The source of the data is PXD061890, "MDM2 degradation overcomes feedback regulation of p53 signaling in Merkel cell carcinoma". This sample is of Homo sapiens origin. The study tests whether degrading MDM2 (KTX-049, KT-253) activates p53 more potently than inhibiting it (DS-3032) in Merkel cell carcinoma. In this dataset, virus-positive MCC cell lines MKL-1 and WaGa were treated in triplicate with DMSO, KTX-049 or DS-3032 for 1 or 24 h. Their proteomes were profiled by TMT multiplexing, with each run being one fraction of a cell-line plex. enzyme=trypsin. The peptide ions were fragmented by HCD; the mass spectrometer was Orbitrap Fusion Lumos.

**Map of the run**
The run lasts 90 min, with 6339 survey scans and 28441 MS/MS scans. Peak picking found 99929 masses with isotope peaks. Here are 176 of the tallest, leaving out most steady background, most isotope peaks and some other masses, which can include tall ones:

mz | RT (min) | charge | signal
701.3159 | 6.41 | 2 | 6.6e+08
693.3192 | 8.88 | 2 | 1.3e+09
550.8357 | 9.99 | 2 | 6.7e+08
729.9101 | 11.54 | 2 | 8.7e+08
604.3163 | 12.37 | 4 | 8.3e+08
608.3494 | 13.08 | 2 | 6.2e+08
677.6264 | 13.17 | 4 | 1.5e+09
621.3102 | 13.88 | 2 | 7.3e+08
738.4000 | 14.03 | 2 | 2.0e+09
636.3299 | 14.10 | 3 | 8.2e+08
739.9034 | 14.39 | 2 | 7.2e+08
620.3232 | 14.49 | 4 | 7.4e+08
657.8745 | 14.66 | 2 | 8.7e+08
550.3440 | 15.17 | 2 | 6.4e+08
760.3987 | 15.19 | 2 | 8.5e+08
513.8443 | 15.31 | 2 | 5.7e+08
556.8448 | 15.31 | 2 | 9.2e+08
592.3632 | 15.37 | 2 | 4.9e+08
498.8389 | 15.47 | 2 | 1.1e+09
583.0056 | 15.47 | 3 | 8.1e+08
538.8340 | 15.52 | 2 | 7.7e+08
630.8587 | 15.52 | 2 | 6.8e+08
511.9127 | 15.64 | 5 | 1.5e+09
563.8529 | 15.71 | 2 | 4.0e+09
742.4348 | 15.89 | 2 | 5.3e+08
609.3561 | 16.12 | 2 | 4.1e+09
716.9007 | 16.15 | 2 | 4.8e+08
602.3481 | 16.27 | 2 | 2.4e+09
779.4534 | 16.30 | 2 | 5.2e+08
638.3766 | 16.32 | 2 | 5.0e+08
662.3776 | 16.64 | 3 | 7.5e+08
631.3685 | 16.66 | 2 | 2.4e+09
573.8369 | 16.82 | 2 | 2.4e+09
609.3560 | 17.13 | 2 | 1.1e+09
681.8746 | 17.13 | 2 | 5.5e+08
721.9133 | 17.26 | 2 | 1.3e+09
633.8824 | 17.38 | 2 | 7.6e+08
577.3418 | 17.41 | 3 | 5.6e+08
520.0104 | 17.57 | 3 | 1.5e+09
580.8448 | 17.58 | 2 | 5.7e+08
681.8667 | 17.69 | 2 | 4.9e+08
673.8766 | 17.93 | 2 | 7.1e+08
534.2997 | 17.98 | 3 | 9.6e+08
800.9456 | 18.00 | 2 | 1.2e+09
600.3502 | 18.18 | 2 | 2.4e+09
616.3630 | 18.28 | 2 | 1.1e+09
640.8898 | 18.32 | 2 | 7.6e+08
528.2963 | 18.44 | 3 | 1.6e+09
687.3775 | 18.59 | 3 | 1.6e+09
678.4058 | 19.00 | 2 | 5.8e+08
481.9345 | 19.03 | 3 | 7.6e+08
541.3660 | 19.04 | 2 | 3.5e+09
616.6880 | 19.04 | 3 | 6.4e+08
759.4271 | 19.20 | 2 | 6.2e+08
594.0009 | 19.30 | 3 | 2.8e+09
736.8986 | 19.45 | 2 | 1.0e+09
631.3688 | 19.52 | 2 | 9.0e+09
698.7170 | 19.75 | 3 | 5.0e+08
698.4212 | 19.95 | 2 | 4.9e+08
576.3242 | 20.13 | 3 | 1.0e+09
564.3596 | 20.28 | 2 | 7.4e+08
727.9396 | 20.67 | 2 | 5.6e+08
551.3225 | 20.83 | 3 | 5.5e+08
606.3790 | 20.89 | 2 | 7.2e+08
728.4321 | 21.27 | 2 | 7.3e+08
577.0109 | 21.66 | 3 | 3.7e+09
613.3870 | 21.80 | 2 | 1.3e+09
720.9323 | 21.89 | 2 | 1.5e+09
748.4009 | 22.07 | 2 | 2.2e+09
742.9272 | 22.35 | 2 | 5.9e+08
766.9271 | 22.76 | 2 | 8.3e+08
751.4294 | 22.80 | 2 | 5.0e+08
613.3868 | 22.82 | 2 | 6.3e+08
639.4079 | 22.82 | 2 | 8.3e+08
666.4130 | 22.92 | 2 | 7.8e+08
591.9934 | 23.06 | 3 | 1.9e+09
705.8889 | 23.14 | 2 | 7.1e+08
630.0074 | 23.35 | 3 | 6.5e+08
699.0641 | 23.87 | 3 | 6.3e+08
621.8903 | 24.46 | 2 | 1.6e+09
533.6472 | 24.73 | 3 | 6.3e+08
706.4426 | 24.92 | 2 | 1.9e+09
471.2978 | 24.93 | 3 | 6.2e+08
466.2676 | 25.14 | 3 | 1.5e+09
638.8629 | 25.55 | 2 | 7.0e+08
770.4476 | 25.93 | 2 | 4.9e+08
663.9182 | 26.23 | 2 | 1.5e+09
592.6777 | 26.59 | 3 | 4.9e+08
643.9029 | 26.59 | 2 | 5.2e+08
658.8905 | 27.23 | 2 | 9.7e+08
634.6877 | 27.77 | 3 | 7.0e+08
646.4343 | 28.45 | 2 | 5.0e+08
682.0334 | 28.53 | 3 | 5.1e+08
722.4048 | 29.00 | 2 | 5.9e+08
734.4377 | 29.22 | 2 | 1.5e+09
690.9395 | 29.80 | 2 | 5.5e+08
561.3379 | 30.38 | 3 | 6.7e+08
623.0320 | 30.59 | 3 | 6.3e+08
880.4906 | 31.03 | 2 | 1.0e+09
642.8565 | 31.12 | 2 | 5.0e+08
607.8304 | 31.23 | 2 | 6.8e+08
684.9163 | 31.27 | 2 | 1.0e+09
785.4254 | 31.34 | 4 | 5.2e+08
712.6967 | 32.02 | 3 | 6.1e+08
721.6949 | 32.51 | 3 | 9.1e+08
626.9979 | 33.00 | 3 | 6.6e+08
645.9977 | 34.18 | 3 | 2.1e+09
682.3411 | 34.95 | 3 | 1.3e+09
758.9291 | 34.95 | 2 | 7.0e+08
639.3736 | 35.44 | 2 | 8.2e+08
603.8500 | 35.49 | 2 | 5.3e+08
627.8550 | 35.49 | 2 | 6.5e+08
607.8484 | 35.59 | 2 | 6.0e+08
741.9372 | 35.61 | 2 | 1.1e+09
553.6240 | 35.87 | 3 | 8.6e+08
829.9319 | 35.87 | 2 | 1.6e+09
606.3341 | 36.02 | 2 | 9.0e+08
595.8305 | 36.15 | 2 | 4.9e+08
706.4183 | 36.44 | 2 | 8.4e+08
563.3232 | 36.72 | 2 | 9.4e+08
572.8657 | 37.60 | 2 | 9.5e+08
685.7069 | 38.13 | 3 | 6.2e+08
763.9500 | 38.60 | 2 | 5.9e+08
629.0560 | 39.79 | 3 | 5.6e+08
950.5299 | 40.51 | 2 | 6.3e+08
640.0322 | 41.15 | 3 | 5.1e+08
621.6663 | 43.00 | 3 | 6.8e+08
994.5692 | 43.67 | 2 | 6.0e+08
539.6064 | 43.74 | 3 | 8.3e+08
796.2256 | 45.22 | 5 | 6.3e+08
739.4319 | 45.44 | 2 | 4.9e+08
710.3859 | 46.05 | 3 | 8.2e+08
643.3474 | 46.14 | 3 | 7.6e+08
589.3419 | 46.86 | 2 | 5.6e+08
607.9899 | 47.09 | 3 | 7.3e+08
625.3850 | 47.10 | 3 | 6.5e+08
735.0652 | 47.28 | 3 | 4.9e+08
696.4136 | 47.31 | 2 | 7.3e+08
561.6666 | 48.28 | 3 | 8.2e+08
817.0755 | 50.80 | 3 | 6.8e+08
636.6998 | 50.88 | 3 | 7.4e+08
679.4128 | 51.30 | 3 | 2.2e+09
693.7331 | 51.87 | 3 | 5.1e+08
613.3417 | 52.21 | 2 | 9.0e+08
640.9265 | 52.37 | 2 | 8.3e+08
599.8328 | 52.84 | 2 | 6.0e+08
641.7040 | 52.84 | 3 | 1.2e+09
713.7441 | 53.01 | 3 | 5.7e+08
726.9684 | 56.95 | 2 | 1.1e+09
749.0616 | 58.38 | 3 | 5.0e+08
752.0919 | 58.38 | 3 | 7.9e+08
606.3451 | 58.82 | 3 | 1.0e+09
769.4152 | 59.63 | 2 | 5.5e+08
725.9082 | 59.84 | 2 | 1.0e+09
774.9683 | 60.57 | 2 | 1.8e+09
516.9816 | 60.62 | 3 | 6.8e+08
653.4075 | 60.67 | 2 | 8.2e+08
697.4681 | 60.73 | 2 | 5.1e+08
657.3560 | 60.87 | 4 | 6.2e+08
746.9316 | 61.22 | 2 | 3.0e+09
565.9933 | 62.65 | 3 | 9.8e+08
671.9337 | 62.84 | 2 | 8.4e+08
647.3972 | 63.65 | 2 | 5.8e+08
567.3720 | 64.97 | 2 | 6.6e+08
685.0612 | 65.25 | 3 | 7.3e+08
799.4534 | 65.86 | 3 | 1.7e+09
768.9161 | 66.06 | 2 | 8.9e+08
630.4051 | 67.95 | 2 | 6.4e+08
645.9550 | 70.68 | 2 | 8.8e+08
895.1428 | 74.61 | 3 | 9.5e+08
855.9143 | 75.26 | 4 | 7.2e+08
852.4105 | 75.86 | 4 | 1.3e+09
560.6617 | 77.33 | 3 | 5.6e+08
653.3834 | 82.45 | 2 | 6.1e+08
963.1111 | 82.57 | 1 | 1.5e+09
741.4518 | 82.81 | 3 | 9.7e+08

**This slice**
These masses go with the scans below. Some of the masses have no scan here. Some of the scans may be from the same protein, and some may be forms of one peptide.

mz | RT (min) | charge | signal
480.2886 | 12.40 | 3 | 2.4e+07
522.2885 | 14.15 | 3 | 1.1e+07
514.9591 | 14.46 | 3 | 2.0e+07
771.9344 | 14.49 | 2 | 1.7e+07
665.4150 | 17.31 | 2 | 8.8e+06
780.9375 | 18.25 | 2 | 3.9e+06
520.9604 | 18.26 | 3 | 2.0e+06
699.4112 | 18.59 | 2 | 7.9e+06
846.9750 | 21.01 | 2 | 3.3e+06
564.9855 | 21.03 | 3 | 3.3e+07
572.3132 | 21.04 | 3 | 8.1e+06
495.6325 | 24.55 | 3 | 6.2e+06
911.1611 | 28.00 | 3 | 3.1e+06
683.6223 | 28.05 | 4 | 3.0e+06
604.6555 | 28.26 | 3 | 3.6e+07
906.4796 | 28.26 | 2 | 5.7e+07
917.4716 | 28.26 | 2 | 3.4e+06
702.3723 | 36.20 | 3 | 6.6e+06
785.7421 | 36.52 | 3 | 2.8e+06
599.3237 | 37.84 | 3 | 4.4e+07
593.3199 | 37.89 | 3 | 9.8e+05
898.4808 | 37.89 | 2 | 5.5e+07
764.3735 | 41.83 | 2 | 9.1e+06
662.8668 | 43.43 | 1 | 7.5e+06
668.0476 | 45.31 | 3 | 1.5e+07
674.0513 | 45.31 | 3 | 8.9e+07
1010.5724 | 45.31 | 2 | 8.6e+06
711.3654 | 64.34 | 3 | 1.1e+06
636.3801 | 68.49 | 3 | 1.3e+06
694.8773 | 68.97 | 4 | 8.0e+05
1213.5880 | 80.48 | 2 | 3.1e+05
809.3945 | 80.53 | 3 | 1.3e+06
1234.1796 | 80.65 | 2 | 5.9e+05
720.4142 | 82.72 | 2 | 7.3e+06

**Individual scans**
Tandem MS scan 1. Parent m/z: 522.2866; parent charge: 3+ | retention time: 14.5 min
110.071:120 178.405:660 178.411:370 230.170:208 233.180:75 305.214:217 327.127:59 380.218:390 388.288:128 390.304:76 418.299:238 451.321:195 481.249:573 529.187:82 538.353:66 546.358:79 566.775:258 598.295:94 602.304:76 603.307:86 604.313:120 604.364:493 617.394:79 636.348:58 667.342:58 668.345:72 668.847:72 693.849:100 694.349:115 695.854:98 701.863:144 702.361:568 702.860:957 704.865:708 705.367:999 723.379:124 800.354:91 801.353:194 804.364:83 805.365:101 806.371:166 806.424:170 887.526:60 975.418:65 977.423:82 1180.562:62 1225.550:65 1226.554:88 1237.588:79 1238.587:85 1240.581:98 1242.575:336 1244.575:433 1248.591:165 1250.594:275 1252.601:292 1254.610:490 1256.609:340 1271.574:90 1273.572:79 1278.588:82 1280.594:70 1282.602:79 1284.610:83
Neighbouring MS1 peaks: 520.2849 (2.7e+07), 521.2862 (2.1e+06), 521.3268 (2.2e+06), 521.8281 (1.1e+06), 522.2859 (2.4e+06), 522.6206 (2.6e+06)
Top hit: unknown

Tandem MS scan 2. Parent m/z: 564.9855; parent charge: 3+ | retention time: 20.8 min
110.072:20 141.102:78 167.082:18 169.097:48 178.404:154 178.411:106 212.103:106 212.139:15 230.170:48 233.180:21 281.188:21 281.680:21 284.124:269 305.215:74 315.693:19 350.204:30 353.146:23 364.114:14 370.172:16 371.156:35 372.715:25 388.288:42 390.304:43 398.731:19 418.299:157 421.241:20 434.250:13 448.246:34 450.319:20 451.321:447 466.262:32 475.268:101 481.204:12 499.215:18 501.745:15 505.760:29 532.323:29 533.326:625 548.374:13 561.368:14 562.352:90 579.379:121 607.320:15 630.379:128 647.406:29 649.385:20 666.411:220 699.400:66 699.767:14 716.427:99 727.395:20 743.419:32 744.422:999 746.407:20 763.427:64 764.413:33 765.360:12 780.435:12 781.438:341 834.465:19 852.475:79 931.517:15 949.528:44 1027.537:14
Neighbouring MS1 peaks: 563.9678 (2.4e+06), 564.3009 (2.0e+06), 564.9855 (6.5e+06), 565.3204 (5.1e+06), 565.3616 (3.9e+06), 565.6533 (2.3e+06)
Top hit: [TMTpro]-IDPNPADSQK[TMTpro]
Confidence: 0.99
From: TIP41-like protein (TIPRL, O75663)
Fragment matches: 141.102 -> internal PA-CO; 169.097 -> internal PA; 212.103 -> internal PN; 281.680 -> y2-NH3++; 284.124 -> internal PAD; 305.215 -> cleaved tag; 371.156 -> internal PADS; 390.304 -> a1; 418.299 -> b1; 451.321 -> y1; 466.262 -> y6-H2O++; 475.268 -> y6++; 499.215 -> internal PADSQ; 533.326 -> b2; 561.368 -> y2-H2O; 562.352 -> y2-NH3; 579.379 -> y2; 630.379 -> b3; 649.385 -> y3-NH3; 666.411 -> y3; 716.427 -> a4; 727.395 -> b4-NH3; 744.422 -> b4; 763.427 -> y4-H2O; 764.413 -> y4-NH3; 781.438 -> y4; 834.465 -> y5-H2O; 852.475 -> y5; 931.517 -> y6-H2O; 949.528 -> y6; 1027.537 -> b7

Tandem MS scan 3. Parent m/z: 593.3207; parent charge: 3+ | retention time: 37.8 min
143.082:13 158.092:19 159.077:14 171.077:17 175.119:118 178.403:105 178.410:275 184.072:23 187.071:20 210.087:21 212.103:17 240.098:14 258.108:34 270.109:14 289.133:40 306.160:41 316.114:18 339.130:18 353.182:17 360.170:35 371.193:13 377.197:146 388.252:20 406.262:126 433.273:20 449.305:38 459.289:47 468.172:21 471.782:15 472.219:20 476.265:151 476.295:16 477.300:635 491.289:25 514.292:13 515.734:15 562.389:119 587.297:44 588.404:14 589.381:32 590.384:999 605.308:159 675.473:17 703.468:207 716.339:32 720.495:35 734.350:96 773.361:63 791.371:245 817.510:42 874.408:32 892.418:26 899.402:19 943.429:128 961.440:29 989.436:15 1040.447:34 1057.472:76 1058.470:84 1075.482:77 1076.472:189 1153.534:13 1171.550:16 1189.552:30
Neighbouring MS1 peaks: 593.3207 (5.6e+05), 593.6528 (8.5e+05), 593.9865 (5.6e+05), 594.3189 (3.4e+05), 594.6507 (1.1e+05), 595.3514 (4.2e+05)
Top hit: unknown

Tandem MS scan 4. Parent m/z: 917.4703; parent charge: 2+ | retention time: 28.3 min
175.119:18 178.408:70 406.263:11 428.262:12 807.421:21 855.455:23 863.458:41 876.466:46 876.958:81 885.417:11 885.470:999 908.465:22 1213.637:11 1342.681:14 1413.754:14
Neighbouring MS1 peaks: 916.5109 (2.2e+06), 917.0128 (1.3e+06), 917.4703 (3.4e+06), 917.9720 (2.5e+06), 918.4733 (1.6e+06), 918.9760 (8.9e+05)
Top hit: [TMTpro]-TALINSTGEEVAM[Oxidation]R and a sodium ion in place of a proton (+21.982 Da), position not fixed by the fragments
Confidence: 0.40
From: Prelamin-A/C (LMNA, P02545), if the peptide is right
Fragment matches: 175.119 -> y1; 406.263 -> b1; 428.262 -> y4-CH4SO; 885.470 -> precursor-CH4SO++; 908.465 -> precursor-H2O++; 1213.637 -> b9; 1342.681 -> b10

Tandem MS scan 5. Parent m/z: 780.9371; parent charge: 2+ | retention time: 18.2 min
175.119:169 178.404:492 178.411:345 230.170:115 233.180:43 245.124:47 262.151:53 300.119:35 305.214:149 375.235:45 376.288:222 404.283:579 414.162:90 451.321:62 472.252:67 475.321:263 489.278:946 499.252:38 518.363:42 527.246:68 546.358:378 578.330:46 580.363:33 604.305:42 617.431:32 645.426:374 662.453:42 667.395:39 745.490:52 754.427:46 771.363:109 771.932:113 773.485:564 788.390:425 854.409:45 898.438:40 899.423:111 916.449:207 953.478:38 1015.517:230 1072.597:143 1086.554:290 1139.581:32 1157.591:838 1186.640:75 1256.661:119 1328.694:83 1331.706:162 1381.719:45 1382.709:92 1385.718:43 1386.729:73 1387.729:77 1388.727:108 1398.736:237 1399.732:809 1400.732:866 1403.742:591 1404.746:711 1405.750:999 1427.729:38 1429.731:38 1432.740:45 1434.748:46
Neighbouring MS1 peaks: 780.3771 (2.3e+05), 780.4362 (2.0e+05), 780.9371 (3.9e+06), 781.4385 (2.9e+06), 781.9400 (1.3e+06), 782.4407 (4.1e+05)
Top hit: [TMTpro]-VAAVQPSDNISR
Confidence: 0.99
From: Pleckstrin homology domain-containing family A member 6 (PLEKHA6, Q9Y2H5)
Fragment matches: 175.119 -> y1; 245.124 -> y2-NH3; 262.151 -> y2; 300.119 -> internal PSD; 305.214 -> cleaved tag; 375.235 -> y3; 376.288 -> a1; 404.283 -> b1; 414.162 -> internal PSDN; 472.252 -> y4-NH3; 475.321 -> b2; 489.278 -> y4; 499.252 -> y9-H2O++; 518.363 -> a3; 527.246 -> internal PSDNI; 546.358 -> b3; 604.305 -> y5; 617.431 -> a4; 645.426 -> b4; 745.490 -> a5; 771.363 -> y7-NH3; 771.932 -> precursor-H2O++; 773.485 -> b5; 788.390 -> y7; 898.438 -> y8-H2O; 899.423 -> y8-NH3; 916.449 -> y8; 1015.517 -> y9; 1072.597 -> b8; 1086.554 -> y10; 1139.581 -> y11-H2O; 1157.591 -> y11; 1186.640 -> b9

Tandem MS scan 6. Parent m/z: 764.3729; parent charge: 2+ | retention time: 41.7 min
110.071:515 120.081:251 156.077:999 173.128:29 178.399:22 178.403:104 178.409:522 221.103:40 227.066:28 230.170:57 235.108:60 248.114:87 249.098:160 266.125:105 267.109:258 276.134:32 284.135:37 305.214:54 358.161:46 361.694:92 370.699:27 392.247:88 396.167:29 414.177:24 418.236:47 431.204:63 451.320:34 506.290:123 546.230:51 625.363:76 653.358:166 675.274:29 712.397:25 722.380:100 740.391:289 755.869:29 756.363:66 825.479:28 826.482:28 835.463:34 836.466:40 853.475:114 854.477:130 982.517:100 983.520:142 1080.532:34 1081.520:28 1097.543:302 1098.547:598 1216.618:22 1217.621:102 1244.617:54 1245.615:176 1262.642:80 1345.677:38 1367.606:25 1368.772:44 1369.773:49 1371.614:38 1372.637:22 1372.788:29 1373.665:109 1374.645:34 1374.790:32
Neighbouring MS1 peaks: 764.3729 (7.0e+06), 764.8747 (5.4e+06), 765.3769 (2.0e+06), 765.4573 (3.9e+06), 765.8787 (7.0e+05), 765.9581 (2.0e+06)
Top hit: [TMTpro]-SNFSLEDFQH
Confidence: 0.99
From: 3-keto-steroid reductase/17-beta-hydroxysteroid dehydrogenase 7 (HSD17B7, P56937)
Fragment matches: 110.071 -> immonium H; 120.081 -> immonium F; 156.077 -> y1; 235.108 -> internal FS; 266.125 -> y2-H2O; 267.109 -> y2-NH3; 276.134 -> internal FQ; 284.135 -> y2; 305.214 -> cleaved tag; 358.161 -> internal LED; 392.247 -> b1; 414.177 -> y3-NH3; 431.204 -> y3; 506.290 -> b2; 546.230 -> y4; 625.363 -> a3; 653.358 -> b3; 675.274 -> y5; 712.397 -> a4; 722.380 -> b4-H2O; 740.391 -> b4; 825.479 -> a5; 826.482 -> a5 isotope; 835.463 -> b5-H2O; 853.475 -> b5; 982.517 -> b6; 1097.543 -> b7; 1216.618 -> a8; 1244.617 -> b8

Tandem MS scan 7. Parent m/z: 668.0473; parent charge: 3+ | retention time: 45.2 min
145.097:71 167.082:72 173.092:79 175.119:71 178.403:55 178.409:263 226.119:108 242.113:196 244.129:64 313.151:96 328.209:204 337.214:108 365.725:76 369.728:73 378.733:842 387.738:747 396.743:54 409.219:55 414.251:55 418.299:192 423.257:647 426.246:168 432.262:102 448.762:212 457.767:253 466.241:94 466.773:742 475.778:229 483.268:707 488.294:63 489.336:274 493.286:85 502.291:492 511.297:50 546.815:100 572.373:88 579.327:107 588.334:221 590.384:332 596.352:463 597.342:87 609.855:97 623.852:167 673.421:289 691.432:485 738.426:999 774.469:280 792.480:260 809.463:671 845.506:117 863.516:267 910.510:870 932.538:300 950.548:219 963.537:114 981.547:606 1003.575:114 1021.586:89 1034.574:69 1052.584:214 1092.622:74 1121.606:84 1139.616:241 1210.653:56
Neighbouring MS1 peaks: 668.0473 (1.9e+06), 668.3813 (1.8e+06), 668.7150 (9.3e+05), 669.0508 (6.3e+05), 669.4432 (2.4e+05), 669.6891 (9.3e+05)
Top hit: [TMTpro]-IATTTASAATAAAIGAT[Dehydrated]PR
Confidence: 0.85
From: Nuclear mitotic apparatus protein 1 (NUMA1, Q14980)
Fragment matches: 145.097 -> internal AT-CO; 173.092 -> internal AT; 175.119 -> y1; 226.119 -> internal AAT-H2O; 244.129 -> internal AAT; 409.219 -> y4-NH3; 418.299 -> b1; 426.246 -> y4; 466.241 -> y5-NH3; 483.268 -> y5; 489.336 -> b2; 572.373 -> b3-H2O; 579.327 -> y6-NH3; 590.384 -> b3; 596.352 -> y6; 673.421 -> b4-H2O; 691.432 -> b4; 738.426 -> y8; 774.469 -> b5-H2O; 792.480 -> b5; 809.463 -> y9; 845.506 -> b6-H2O; 863.516 -> b6; 910.510 -> y10; 932.538 -> b7-H2O; 950.548 -> b7; 963.537 -> y11-H2O; 981.547 -> y11; 1003.575 -> b8-H2O; 1021.586 -> b8; 1034.574 -> y12-H2O; 1052.584 -> y12; 1092.622 -> b9; 1121.606 -> y13-H2O; 1139.616 -> y13; 1210.653 -> y14

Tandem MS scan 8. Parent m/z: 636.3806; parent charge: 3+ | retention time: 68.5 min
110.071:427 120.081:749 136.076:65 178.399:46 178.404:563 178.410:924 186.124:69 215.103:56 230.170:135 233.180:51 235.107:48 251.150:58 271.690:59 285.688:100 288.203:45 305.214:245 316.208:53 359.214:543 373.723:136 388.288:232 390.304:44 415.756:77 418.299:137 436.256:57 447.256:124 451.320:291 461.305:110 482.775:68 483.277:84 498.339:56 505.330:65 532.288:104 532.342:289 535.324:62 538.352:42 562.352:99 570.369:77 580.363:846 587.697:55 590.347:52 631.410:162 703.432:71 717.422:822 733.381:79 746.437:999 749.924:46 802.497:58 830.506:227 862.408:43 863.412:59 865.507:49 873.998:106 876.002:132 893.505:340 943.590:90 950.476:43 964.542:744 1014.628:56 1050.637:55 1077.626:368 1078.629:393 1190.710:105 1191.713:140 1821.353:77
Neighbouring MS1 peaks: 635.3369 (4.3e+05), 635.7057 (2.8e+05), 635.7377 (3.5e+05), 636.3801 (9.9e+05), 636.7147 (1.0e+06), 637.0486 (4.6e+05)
Top hit: [TMTpro]-LNVDFALIHK[TMTpro]E
Confidence: 0.99
From: Ribose-phosphate pyrophosphokinase 1 (PRPS1, P60891) (or a close relative)
Fragment matches: 110.071 -> immonium H; 120.081 -> immonium F; 215.103 -> internal VD; 251.150 -> internal IH; 305.214 -> cleaved tag; 359.214 -> y3++; 390.304 -> a1; 415.756 -> y4++; 418.299 -> b1; 532.342 -> b2; 562.352 -> y2-H2O; 570.369 -> internal HK[TMTpro]; 580.363 -> y2; 631.410 -> b3; 717.422 -> y3; 746.437 -> b4; 830.506 -> y4; 865.507 -> a5; 893.505 -> b5; 943.590 -> y5; 964.542 -> b6; 1014.628 -> y6; 1077.626 -> b7; 1078.629 -> b7 isotope; 1190.710 -> b8; 1191.713 -> b8 isotope

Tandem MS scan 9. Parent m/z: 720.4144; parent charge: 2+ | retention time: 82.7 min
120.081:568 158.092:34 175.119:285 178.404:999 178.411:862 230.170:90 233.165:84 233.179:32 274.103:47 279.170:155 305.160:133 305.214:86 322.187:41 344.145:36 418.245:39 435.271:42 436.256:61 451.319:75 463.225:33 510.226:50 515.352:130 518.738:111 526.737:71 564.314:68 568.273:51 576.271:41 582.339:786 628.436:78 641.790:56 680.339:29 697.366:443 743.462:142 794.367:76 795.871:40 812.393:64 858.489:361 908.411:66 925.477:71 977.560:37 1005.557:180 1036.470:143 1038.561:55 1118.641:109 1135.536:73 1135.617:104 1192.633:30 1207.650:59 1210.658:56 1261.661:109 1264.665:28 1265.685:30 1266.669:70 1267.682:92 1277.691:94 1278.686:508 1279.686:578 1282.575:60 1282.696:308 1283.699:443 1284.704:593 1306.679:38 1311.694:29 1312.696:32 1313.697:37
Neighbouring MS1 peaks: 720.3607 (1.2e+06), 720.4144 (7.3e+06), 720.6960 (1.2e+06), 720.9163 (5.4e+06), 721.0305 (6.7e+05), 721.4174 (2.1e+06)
Top hit: [TMTpro]-PLLDDFLFR
Confidence: 0.99
From: Ubiquitin carboxyl-terminal hydrolase 24 (USP24, Q9UPU5)
Fragment matches: 120.081 -> immonium F; 158.092 -> y1-NH3; 175.119 -> y1; 305.160 -> y2-NH3; 305.214 -> cleaved tag; 322.187 -> y2; 344.145 -> internal LDD; 418.245 -> y3-NH3; 435.271 -> y3; 515.352 -> b2; 582.339 -> y4; 628.436 -> b3; 680.339 -> y5-NH3; 697.366 -> y5; 743.462 -> b4; 812.393 -> y6; 858.489 -> b5; 925.477 -> y7; 977.560 -> a6; 1005.557 -> b6; 1038.561 -> y8; 1118.641 -> b7

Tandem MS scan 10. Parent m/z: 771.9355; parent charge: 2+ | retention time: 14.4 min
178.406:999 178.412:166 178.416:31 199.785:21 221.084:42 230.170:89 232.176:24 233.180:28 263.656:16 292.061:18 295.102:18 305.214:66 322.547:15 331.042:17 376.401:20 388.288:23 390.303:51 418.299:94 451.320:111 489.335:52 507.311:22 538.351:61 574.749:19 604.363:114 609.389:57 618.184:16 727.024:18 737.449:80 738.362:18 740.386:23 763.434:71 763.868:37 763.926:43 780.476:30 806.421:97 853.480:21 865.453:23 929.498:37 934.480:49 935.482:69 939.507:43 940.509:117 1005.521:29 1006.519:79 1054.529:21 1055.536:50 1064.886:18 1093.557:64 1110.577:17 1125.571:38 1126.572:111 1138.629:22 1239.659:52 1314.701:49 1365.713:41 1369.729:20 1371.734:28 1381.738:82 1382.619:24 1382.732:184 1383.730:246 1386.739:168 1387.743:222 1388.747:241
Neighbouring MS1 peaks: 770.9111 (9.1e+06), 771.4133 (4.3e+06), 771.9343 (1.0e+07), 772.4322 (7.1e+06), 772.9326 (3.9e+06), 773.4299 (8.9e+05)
Top hit: [TMTpro]-LADSDQASK[TMTpro]
Confidence: 0.99
From: Nuclear mitotic apparatus protein 1 (NUMA1, Q14980)
Fragment matches: 305.214 -> cleaved tag; 390.303 -> a1; 418.299 -> b1; 451.320 -> y1; 489.335 -> b2; 538.351 -> y2; 604.363 -> b3; 609.389 -> y3; 737.449 -> y4; 806.421 -> b5; 934.480 -> b6; 939.507 -> y6; 1005.521 -> b7; 1054.529 -> y7; 1125.571 -> y8

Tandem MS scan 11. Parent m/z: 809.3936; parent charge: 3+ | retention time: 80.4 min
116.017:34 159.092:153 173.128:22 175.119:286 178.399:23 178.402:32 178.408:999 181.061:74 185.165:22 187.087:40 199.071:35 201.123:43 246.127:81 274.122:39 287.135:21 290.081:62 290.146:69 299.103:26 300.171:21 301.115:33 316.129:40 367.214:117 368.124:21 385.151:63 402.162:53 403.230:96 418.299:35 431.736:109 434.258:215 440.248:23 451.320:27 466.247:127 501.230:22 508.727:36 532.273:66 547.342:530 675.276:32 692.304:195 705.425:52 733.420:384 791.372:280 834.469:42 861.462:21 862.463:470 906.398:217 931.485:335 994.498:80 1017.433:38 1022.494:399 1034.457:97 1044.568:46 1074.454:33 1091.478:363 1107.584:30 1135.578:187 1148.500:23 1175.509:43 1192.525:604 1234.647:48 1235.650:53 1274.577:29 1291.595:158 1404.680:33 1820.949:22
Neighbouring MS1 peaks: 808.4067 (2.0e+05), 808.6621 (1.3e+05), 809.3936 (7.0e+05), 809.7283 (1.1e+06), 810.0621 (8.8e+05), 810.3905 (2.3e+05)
Top hit: [TMTpro]-EIWEC[Carbamidomethyl]LVTGQDVC[Carbamidomethyl]ELDR
Confidence: 0.99
From: Ubiquitin carboxyl-terminal hydrolase 24 (USP24, Q9UPU5)
Fragment matches: 159.092 -> immonium W; 173.128 -> internal VT-CO; 175.119 -> y1; 201.123 -> internal VT; 246.127 -> internal C[Carbamidomethyl]L-CO; 274.122 -> internal C[Carbamidomethyl]L; 287.135 -> internal TGQ; 290.081 -> internal EC[Carbamidomethyl]; 290.146 -> y2; 300.171 -> internal IW; 301.115 -> internal GQD; 316.129 -> internal WE; 402.162 -> internal TGQD; 403.230 -> y3; 434.258 -> b1; 508.727 -> y8-H2O++; 532.273 -> y4; 547.342 -> b2; 675.276 -> y5-NH3; 692.304 -> y5; 705.425 -> a3; 733.420 -> b3; 791.372 -> y6; 834.469 -> a4; 862.463 -> b4; 906.398 -> y7; 994.498 -> a5; 1017.433 -> y8-NH3; 1022.494 -> b5; 1034.457 -> y8; 1074.454 -> y9-NH3; 1091.478 -> y9; 1107.584 -> a6; 1135.578 -> b6; 1175.509 -> y10-NH3; 1192.525 -> y10; 1234.647 -> b7; 1235.650 -> b7 isotope; 1274.577 -> y11-NH3; 1291.595 -> y11; 1404.680 -> y12

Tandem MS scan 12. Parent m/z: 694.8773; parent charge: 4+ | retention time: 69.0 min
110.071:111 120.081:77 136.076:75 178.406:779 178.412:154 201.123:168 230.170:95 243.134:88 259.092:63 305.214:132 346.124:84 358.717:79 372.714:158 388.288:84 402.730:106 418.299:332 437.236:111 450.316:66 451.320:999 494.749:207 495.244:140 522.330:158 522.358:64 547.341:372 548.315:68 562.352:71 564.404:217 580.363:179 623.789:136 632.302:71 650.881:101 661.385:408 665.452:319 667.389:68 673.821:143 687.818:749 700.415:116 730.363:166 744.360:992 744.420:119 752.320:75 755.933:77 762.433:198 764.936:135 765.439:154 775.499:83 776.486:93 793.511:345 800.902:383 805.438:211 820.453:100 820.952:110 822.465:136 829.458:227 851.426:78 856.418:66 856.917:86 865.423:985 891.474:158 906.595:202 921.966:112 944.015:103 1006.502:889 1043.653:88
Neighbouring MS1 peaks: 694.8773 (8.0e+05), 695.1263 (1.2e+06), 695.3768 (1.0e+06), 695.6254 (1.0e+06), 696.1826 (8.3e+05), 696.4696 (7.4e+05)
Top hit: [TMTpro]-LENTEDIEEVEQHIQTIK[TMTpro]
Confidence: 0.99
From: Lysosomal cobalamin transport escort protein LMBD1 (LMBRD1, Q9NUN5)
Fragment matches: 110.071 -> immonium H; 243.134 -> internal IE; 259.092 -> internal EE; 305.214 -> cleaved tag; 346.124 -> internal TED; 418.299 -> b1; 451.320 -> y1; 522.330 -> y6++; 547.341 -> b2; 564.404 -> y2; 650.881 -> y8++; 661.385 -> b3; 665.452 -> y3; 700.415 -> y9++; 744.420 -> b4-H2O; 755.933 -> y10-H2O++; 762.433 -> b4; 764.936 -> y10++; 765.439 -> y10++ isotope; 775.499 -> y4-H2O; 776.486 -> y4-NH3; 793.511 -> y4; 820.453 -> y11-H2O++; 820.952 -> y11-NH3++; 829.458 -> y11++; 891.474 -> b5; 906.595 -> y5; 1006.502 -> b6; 1043.653 -> y6

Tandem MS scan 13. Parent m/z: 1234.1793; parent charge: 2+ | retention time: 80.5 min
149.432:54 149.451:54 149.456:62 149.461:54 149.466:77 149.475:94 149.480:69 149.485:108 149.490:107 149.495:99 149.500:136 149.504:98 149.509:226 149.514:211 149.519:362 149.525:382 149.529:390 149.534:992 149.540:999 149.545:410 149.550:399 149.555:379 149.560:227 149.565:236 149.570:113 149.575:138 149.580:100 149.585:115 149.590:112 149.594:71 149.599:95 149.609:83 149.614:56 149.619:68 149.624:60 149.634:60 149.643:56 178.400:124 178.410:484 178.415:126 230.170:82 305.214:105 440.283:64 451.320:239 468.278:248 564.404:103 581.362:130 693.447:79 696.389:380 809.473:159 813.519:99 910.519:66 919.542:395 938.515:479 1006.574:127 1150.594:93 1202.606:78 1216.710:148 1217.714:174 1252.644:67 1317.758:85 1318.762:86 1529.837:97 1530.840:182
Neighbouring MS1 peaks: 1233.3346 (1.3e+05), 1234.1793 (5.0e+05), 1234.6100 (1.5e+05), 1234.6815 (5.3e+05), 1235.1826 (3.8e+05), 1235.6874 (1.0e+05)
Top hit: [TMTpro]-YIDLEPDTPLSPEELK[TMTpro]
Confidence: 0.99
From: Pleckstrin homology domain-containing family A member 6 (PLEKHA6, Q9Y2H5)
Fragment matches: 305.214 -> cleaved tag; 440.283 -> a1; 451.320 -> y1; 468.278 -> b1; 564.404 -> y2; 581.362 -> b2; 693.447 -> y3; 696.389 -> b3; 809.473 -> b4; 910.519 -> a5; 919.542 -> y5; 938.515 -> b5; 1006.574 -> y6; 1150.594 -> b7; 1216.710 -> y8; 1217.714 -> y8 isotope; 1317.758 -> y9; 1318.762 -> y9 isotope; 1529.837 -> y11

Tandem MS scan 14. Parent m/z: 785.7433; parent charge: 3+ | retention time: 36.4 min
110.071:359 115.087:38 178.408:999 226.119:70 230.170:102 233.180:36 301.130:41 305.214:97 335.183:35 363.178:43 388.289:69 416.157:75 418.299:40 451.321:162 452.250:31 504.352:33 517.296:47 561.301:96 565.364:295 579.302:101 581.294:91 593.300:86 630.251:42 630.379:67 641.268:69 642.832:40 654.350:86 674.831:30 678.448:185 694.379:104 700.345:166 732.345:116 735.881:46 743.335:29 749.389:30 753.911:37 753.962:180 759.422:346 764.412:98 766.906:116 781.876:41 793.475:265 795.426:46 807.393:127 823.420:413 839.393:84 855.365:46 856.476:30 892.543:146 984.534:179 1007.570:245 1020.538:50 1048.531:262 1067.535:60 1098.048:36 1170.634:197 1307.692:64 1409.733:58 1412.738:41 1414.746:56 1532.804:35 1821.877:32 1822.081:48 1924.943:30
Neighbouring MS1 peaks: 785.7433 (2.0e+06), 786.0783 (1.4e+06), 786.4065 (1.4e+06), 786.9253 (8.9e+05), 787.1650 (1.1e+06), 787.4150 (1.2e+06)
Top hit: [TMTpro]-M[Oxidation]ELEPQHYDVDINK[TMTpro]
Confidence: 0.99
From: Pleckstrin homology domain-containing family A member 6 (PLEKHA6, Q9Y2H5)
Fragment matches: 110.071 -> immonium H; 226.119 -> internal PQ; 301.130 -> internal HY; 305.214 -> cleaved tag; 363.178 -> internal PQH; 416.157 -> internal HYD; 451.321 -> y1; 452.250 -> b1; 517.296 -> b2-CH4SO; 565.364 -> y2; 581.294 -> b2; 593.300 -> b7++; 630.379 -> b3-CH4SO; 641.268 -> internal PQHYD; 654.350 -> y8++; 674.831 -> b8++; 678.448 -> y3; 694.379 -> b3; 732.345 -> b9++; 759.422 -> b4-CH4SO; 764.412 -> precursor-CH4SO+++; 766.906 -> y10++; 781.876 -> b10++; 793.475 -> y4; 795.426 -> a4; 823.420 -> b4; 839.393 -> b11++; 856.476 -> b5-CH4SO; 892.543 -> y5; 984.534 -> b6-CH4SO; 1007.570 -> y6; 1020.538 -> a6; 1048.531 -> b6; 1170.634 -> y7; 1307.692 -> y8; 1532.804 -> y10

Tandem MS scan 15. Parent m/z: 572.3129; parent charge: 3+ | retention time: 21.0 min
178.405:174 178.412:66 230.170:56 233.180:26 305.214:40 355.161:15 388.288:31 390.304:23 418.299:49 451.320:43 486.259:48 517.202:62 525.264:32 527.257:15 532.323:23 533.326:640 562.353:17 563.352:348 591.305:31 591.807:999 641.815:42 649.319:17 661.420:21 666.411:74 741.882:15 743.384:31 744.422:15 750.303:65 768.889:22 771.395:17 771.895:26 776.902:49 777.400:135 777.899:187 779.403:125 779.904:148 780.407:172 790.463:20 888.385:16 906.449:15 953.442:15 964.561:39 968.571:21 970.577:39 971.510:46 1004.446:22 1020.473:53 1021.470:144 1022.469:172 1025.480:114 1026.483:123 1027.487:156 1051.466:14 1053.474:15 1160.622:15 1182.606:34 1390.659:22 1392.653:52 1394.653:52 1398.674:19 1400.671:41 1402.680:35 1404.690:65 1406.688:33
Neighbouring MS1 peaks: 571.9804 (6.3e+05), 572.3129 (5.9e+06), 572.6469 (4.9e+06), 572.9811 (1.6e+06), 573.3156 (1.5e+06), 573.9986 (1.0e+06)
Relative to scan 2, the neutral mass is about 21.98 Da heavier. Shared peaks include that scan's b1, b2, b4, y1 and y3. Shifted by that mass, divided by the ion's charge: that scan's y6 to 971.510, y6++ to 486.259.
Top hit: [TMTpro]-IDPNPADSQK[TMTpro] + a sodium ion in place of a proton (+21.982 Da) (site open)
Confidence: 0.90
From: TIP41-like protein (TIPRL, O75663)
Fragment matches: 305.214 -> cleaved tag; 390.304 -> a1; 418.299 -> b1; 451.320 -> y1; 486.259 -> y6++; 517.202 -> internal PNPAD[Cation:Na]; 533.326 -> b2; 562.353 -> y2-NH3; 591.807 -> y8++; 649.319 -> y9++; 666.411 -> y3; 744.422 -> b4; 971.510 -> y6; 1182.606 -> y8

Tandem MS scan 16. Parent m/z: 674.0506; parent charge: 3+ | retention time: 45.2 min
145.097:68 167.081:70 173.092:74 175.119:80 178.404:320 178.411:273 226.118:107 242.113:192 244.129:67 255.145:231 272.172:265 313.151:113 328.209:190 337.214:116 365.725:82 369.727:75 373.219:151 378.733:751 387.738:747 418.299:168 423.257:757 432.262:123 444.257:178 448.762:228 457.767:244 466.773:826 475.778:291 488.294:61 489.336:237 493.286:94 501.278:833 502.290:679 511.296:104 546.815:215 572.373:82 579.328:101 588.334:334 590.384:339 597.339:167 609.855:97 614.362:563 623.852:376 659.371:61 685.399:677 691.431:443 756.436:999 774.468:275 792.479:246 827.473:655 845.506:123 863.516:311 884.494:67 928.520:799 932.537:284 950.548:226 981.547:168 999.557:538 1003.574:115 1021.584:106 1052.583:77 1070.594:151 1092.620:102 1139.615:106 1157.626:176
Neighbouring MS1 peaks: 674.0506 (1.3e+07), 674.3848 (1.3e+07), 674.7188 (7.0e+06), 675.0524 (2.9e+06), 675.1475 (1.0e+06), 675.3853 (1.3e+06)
Compared with scan 7, the neutral mass is about 18.01 Da heavier. The peaks in common include scan 7's b3, b4, b5, b6, b7, b8, b9 and y1. Moved by the same mass: that scan's y4 to 444.257, y5 to 501.278, y6 to 614.362, y8 to 756.436, y9 to 827.473.
Top hit: [TMTpro]-IATTTASAATAAAIGATPR
Confidence: 0.99
From: Nuclear mitotic apparatus protein 1 (NUMA1, Q14980)
Fragment matches: 145.097 -> internal AT-CO; 173.092 -> internal AT; 175.119 -> y1; 226.118 -> internal AAT-H2O; 244.129 -> internal AAT; 255.145 -> y2-NH3; 272.172 -> y2; 373.219 -> y3; 418.299 -> b1; 444.257 -> y4; 489.336 -> b2; 501.278 -> y5; 572.373 -> b3-H2O; 590.384 -> b3; 597.339 -> y6-NH3; 614.362 -> y6; 685.399 -> y7; 691.431 -> b4; 756.436 -> y8; 774.468 -> b5-H2O; 792.479 -> b5; 827.473 -> y9; 845.506 -> b6-H2O; 863.516 -> b6; 928.520 -> y10; 932.537 -> b7-H2O; 950.548 -> b7; 981.547 -> y11-H2O; 999.557 -> y11; 1003.574 -> b8-H2O; 1021.584 -> b8; 1052.583 -> y12-H2O; 1070.594 -> y12; 1092.620 -> b9; 1139.615 -> y13-H2O; 1157.626 -> y13

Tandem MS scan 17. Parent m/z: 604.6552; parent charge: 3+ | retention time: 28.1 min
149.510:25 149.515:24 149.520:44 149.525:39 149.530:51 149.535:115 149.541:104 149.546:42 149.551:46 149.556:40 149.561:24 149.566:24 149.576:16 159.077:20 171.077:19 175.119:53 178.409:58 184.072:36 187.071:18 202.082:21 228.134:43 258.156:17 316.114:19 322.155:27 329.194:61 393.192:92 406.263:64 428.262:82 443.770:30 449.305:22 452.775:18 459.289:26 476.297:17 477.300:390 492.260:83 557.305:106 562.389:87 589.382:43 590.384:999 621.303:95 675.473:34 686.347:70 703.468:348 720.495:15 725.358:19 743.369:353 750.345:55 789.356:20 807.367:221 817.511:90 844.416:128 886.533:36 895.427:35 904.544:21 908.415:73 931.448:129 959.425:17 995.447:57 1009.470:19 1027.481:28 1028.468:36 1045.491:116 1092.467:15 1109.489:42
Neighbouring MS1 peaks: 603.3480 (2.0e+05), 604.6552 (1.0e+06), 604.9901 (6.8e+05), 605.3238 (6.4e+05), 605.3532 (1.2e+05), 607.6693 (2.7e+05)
Top hit: [TMTpro]-TALINSTGEEVAM[Oxidation]R
Confidence: 0.99
From: Prelamin-A/C (LMNA, P02545)
Fragment matches: 159.077 -> internal TG; 175.119 -> y1; 184.072 -> internal NS-H2O; 187.071 -> internal GE; 202.082 -> internal NS; 228.134 -> internal IN; 258.156 -> y2-CH4SO; 316.114 -> internal GEE; 322.155 -> y2; 329.194 -> y3-CH4SO; 393.192 -> y3; 406.263 -> b1; 428.262 -> y4-CH4SO; 449.305 -> a2; 459.289 -> b2-H2O; 477.300 -> b2; 492.260 -> y4; 557.305 -> y5-CH4SO; 562.389 -> a3; 590.384 -> b3; 621.303 -> y5; 675.473 -> a4; 686.347 -> y6-CH4SO; 703.468 -> b4; 743.369 -> y7-CH4SO; 750.345 -> y6; 789.356 -> y7-H2O; 807.367 -> y7; 817.511 -> b5; 844.416 -> y8-CH4SO; 886.533 -> b6-H2O; 904.544 -> b6; 908.415 -> y8; 931.448 -> y9-CH4SO; 995.447 -> y9; 1045.491 -> y10-CH4SO; 1092.467 -> y10-NH3; 1109.489 -> y10

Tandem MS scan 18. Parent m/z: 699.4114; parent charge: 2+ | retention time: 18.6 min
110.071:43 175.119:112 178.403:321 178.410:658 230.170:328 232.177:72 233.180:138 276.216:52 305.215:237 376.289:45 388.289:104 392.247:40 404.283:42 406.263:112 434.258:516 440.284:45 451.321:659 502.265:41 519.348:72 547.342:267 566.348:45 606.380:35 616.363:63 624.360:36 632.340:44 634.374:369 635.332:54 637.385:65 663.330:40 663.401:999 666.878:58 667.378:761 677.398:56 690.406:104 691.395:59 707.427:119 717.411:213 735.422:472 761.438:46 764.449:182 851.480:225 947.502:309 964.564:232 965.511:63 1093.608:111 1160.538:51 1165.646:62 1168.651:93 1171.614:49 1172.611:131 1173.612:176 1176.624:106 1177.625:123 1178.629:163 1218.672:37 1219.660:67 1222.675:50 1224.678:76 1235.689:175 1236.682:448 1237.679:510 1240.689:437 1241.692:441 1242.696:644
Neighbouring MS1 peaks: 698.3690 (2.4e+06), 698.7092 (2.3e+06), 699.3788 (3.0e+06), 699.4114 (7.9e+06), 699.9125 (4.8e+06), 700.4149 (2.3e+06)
Top hit: [TMTpro]-ELSTPDK[TMTpro]
Confidence: 0.99
From: Pleckstrin homology domain-containing family A member 6 (PLEKHA6, Q9Y2H5)
Fragment matches: 305.215 -> cleaved tag; 406.263 -> a1; 434.258 -> b1; 451.321 -> y1; 519.348 -> a2; 547.342 -> b2; 566.348 -> y2; 606.380 -> a3; 616.363 -> b3-H2O; 634.374 -> b3; 663.401 -> y3; 690.406 -> precursor-H2O++; 707.427 -> a4; 717.411 -> b4-H2O; 735.422 -> b4; 764.449 -> y4; 851.480 -> y5; 947.502 -> b6; 964.564 -> y6

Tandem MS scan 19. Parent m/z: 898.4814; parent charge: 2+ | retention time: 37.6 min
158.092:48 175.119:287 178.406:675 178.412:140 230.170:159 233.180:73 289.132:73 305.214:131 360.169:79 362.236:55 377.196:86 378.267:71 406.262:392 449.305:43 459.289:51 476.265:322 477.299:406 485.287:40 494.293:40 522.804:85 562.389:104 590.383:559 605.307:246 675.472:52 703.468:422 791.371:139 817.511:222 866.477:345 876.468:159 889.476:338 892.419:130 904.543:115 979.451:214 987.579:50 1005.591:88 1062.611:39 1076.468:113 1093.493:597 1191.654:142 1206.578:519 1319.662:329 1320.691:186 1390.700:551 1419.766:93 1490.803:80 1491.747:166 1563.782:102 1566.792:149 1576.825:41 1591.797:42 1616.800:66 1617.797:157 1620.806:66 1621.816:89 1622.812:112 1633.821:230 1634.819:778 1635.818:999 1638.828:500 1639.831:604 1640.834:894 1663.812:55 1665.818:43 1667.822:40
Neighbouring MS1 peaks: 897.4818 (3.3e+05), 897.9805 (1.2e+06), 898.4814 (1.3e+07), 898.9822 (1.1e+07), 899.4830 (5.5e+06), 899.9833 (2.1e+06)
Relative to scan 17, this peptide measures about 16.00 Da lighter. Shared peaks include scan 17's b1, b2, b3, b4, b5, b6 and y1. Moved by the same mass: scan 17's y3 to 377.196, y4 to 476.265, y5 to 605.307, y7 to 791.371, y8 to 892.419.
Top hit: [TMTpro]-TALINSTGEEVAMR
Confidence: 0.99
From: Prelamin-A/C (LMNA, P02545)
Fragment matches: 158.092 -> y1-NH3; 175.119 -> y1; 289.132 -> y2-NH3; 305.214 -> cleaved tag; 360.169 -> y3-NH3; 377.196 -> y3; 378.267 -> a1; 406.262 -> b1; 449.305 -> a2; 459.289 -> b2-H2O; 476.265 -> y4; 477.299 -> b2; 562.389 -> a3; 590.383 -> b3; 605.307 -> y5; 675.472 -> a4; 703.468 -> b4; 791.371 -> y7; 817.511 -> b5; 889.476 -> precursor-H2O++; 892.419 -> y8; 904.543 -> b6; 979.451 -> y9; 987.579 -> b7-H2O; 1005.591 -> b7; 1062.611 -> b8; 1076.468 -> y10-NH3; 1093.493 -> y10; 1191.654 -> b9; 1206.578 -> y11; 1319.662 -> y12; 1320.691 -> b10; 1390.700 -> y13; 1419.766 -> b11; 1490.803 -> b12

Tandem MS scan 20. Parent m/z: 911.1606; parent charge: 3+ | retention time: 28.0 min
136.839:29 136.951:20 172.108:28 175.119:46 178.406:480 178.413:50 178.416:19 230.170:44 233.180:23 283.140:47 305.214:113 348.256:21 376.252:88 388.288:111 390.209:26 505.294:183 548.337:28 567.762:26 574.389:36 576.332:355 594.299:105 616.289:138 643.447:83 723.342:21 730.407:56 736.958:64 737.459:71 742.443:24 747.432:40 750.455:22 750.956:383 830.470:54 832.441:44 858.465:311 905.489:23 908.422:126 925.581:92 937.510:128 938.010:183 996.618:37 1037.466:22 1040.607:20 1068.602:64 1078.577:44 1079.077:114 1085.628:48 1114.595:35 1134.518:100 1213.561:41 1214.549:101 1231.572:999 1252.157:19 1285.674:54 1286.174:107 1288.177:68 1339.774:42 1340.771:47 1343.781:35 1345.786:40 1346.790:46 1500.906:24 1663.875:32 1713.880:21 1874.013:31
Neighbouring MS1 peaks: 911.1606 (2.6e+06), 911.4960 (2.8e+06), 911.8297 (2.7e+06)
Top hit: [TMTpro]-AEAPGQPLK[TMTpro]PPEGQEGFSQR
Confidence: 0.99
From: Zinc finger protein 629 (ZNF629, Q9UEG4)
Fragment matches: 175.119 -> y1; 283.140 -> internal PGQ; 305.214 -> cleaved tag; 348.256 -> a1; 376.252 -> b1; 390.209 -> y3; 505.294 -> b2; 548.337 -> a3; 567.762 -> y10++; 576.332 -> b3; 594.299 -> y5; 616.289 -> y11++; 643.447 -> internal PLK[TMTpro]; 723.342 -> y6; 730.407 -> b5; 742.443 -> b9-NH3++; 750.956 -> b9++; 830.470 -> a6; 832.441 -> y12++; 858.465 -> b6; 905.489 -> precursor-NH3+++; 908.422 -> y8; 925.581 -> internal PGQPLK[TMTpro]; 937.510 -> y14++; 938.010 -> y14++ isotope; 1037.466 -> y9; 1040.607 -> a8; 1068.602 -> b8; 1078.577 -> y17++; 1134.518 -> y10; 1213.561 -> y11-H2O; 1214.549 -> y11-NH3; 1231.572 -> y11; 1500.906 -> b9; 1663.875 -> y12; 1874.013 -> y14

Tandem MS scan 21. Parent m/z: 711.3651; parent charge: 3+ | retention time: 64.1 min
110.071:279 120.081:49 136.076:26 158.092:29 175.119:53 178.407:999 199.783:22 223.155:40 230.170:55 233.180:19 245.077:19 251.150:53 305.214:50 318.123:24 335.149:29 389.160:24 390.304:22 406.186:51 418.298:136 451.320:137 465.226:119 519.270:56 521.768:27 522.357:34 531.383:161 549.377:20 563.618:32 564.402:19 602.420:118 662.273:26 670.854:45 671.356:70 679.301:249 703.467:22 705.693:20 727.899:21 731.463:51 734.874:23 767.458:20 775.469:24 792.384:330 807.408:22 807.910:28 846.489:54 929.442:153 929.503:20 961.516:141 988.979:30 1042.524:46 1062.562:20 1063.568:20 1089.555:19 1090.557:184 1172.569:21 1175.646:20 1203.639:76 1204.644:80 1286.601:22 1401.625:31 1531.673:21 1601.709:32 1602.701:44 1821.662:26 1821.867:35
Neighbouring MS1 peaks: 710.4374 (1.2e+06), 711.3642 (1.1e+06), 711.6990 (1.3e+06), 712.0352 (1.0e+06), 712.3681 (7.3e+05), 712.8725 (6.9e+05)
Top hit: [TMTpro]-LLAEDDELHLC[Carbamidomethyl]LAC[Carbamidomethyl]R
Confidence: 0.99
From: 3-keto-steroid reductase/17-beta-hydroxysteroid dehydrogenase 7 (HSD17B7, P56937)
Fragment matches: 110.071 -> immonium H; 158.092 -> y1-NH3; 175.119 -> y1; 223.155 -> internal LH-CO; 245.077 -> internal ED; 251.150 -> internal LH; 305.214 -> cleaved tag; 318.123 -> y2-NH3; 335.149 -> y2; 389.160 -> y3-NH3; 390.304 -> a1; 406.186 -> y3; 418.298 -> b1; 465.226 -> y7++; 519.270 -> y4; 521.768 -> y8++; 531.383 -> b2; 602.420 -> b3; 662.273 -> y5-NH3; 670.854 -> b9++; 671.356 -> b9++ isotope; 679.301 -> y5; 703.467 -> a4; 705.693 -> precursor-NH3+++; 731.463 -> b4; 792.384 -> y6; 807.408 -> b11++; 807.910 -> b11++ isotope; 846.489 -> b5; 929.442 -> y7; 961.516 -> b6; 1042.524 -> y8; 1062.562 -> a7; 1063.568 -> a7 isotope; 1090.557 -> b7; 1175.646 -> a8; 1203.639 -> b8; 1204.644 -> b8 isotope; 1286.601 -> y10; 1401.625 -> y11; 1601.709 -> y13; 1602.701 -> y13 isotope

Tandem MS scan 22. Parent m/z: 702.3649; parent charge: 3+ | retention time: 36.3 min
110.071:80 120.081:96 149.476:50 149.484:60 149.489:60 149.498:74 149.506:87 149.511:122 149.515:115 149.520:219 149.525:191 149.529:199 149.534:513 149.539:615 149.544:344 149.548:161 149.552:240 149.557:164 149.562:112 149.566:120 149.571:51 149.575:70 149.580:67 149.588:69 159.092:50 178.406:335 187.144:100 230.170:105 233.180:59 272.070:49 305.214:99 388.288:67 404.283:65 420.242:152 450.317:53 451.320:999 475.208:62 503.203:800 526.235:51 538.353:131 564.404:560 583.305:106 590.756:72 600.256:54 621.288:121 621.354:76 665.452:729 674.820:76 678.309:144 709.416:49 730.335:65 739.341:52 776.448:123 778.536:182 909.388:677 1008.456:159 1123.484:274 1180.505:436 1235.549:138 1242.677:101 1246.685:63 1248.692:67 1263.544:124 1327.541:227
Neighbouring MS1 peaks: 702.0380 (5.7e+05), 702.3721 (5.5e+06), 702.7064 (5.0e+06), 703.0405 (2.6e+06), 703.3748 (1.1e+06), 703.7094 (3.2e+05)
Top hit: [Acetyl]-SC[Carbamidomethyl]GRPPPDVDGM[Oxidation]ITLK[TMTpro]
Confidence: 0.99
From: Serine/arginine-rich splicing factor 8 (SRSF8, Q9BRL6)
Fragment matches: 272.070 -> b2-H2O; 305.214 -> cleaved tag; 451.320 -> y1; 475.208 -> a4; 503.203 -> b4; 564.404 -> y2; 590.756 -> b11++; 600.256 -> b5; 621.288 -> internal PPPDVD; 665.452 -> y3; 778.536 -> y4; 909.388 -> b8; 1008.456 -> b9; 1123.484 -> b10; 1180.505 -> b11; 1263.544 -> b12-CH4SO; 1327.541 -> b12

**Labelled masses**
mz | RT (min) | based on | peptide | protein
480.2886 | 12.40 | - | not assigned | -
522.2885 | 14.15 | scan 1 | not assigned | -
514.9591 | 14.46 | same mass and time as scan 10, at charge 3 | [TMTpro]-LADSDQASK[TMTpro] | NUMA1
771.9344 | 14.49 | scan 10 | [TMTpro]-LADSDQASK[TMTpro] | NUMA1
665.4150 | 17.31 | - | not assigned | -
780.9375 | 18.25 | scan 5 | [TMTpro]-VAAVQPSDNISR | PLEKHA6
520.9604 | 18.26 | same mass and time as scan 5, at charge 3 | [TMTpro]-VAAVQPSDNISR | PLEKHA6
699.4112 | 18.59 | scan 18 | [TMTpro]-ELSTPDK[TMTpro] | PLEKHA6
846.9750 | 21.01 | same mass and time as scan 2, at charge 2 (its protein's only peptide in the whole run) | [TMTpro]-IDPNPADSQK[TMTpro] | TIPRL (rests on one peptide)
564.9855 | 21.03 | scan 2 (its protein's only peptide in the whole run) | [TMTpro]-IDPNPADSQK[TMTpro] | TIPRL (rests on one peptide)
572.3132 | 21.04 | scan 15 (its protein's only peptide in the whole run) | [TMTpro]-IDPNPADSQK[TMTpro] + a sodium ion in place of a proton (+21.982 Da) (site open) | TIPRL (rests on one peptide)
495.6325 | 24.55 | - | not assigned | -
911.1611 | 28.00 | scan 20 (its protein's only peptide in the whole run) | [TMTpro]-AEAPGQPLK[TMTpro]PPEGQEGFSQR | ZNF629 (rests on one peptide)
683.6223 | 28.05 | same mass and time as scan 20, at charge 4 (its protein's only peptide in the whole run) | [TMTpro]-AEAPGQPLK[TMTpro]PPEGQEGFSQR | ZNF629 (rests on one peptide)
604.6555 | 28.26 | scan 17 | [TMTpro]-TALINSTGEEVAM[Oxidation]R | LMNA
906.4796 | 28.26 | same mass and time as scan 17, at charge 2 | [TMTpro]-TALINSTGEEVAM[Oxidation]R | LMNA
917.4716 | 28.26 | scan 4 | [TMTpro]-TALINSTGEEVAM[Oxidation]R with a sodium ion in place of a proton (+21.982 Da) (unlocalised) (only a guess) | LMNA, if the peptide is right
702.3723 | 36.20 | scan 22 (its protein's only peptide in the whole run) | [Acetyl]-SC[Carbamidomethyl]GRPPPDVDGM[Oxidation]ITLK[TMTpro] | SRSF8 (rests on one peptide)
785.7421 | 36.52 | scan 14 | [TMTpro]-M[Oxidation]ELEPQHYDVDINK[TMTpro] | PLEKHA6
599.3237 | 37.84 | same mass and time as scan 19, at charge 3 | [TMTpro]-TALINSTGEEVAMR | LMNA
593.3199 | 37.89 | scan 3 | not assigned | -
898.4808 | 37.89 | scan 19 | [TMTpro]-TALINSTGEEVAMR | LMNA
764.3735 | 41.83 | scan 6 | [TMTpro]-SNFSLEDFQH | HSD17B7
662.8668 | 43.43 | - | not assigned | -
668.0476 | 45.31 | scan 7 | [TMTpro]-IATTTASAATAAAIGAT[Dehydrated]PR | NUMA1
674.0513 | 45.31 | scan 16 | [TMTpro]-IATTTASAATAAAIGATPR | NUMA1
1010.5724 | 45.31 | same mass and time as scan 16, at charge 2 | [TMTpro]-IATTTASAATAAAIGATPR | NUMA1
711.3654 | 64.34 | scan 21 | [TMTpro]-LLAEDDELHLC[Carbamidomethyl]LAC[Carbamidomethyl]R | HSD17B7
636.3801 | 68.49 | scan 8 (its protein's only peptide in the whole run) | [TMTpro]-LNVDFALIHK[TMTpro]E | PRPS1 (or a close relative) (rests on one peptide)
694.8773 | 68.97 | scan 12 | [TMTpro]-LENTEDIEEVEQHIQTIK[TMTpro] | LMBRD1
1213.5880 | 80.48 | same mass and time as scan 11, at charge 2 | [TMTpro]-EIWEC[Carbamidomethyl]LVTGQDVC[Carbamidomethyl]ELDR | USP24
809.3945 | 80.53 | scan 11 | [TMTpro]-EIWEC[Carbamidomethyl]LVTGQDVC[Carbamidomethyl]ELDR | USP24
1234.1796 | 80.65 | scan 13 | [TMTpro]-YIDLEPDTPLSPEELK[TMTpro] | PLEKHA6
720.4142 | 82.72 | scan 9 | [TMTpro]-PLLDDFLFR | USP24

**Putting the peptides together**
- Scans 5, 13, 14 and 18: 4 peptides of Pleckstrin homology domain-containing family A member 6 (PLEKHA6, Q9Y2H5). These scans cover residues 111-122, 903-923 and 930-945 of its 1048 residues.
- Scans 6 and 21: 2 peptides of 3-keto-steroid reductase/17-beta-hydroxysteroid dehydrogenase 7 (HSD17B7, P56937). These scans cover residues 22-36 and 177-186 of its 341 residues.
- Scans 7, 10 and 16: 2 peptides of Nuclear mitotic apparatus protein 1 (NUMA1, Q14980). These scans cover residues 1558-1566 and 2090-2108 of its 2115 residues.
- Scans 9 and 11: 2 peptides of Ubiquitin carboxyl-terminal hydrolase 24 (USP24, Q9UPU5). These scans cover residues 733-749 and 1594-1602 of its 2620 residues.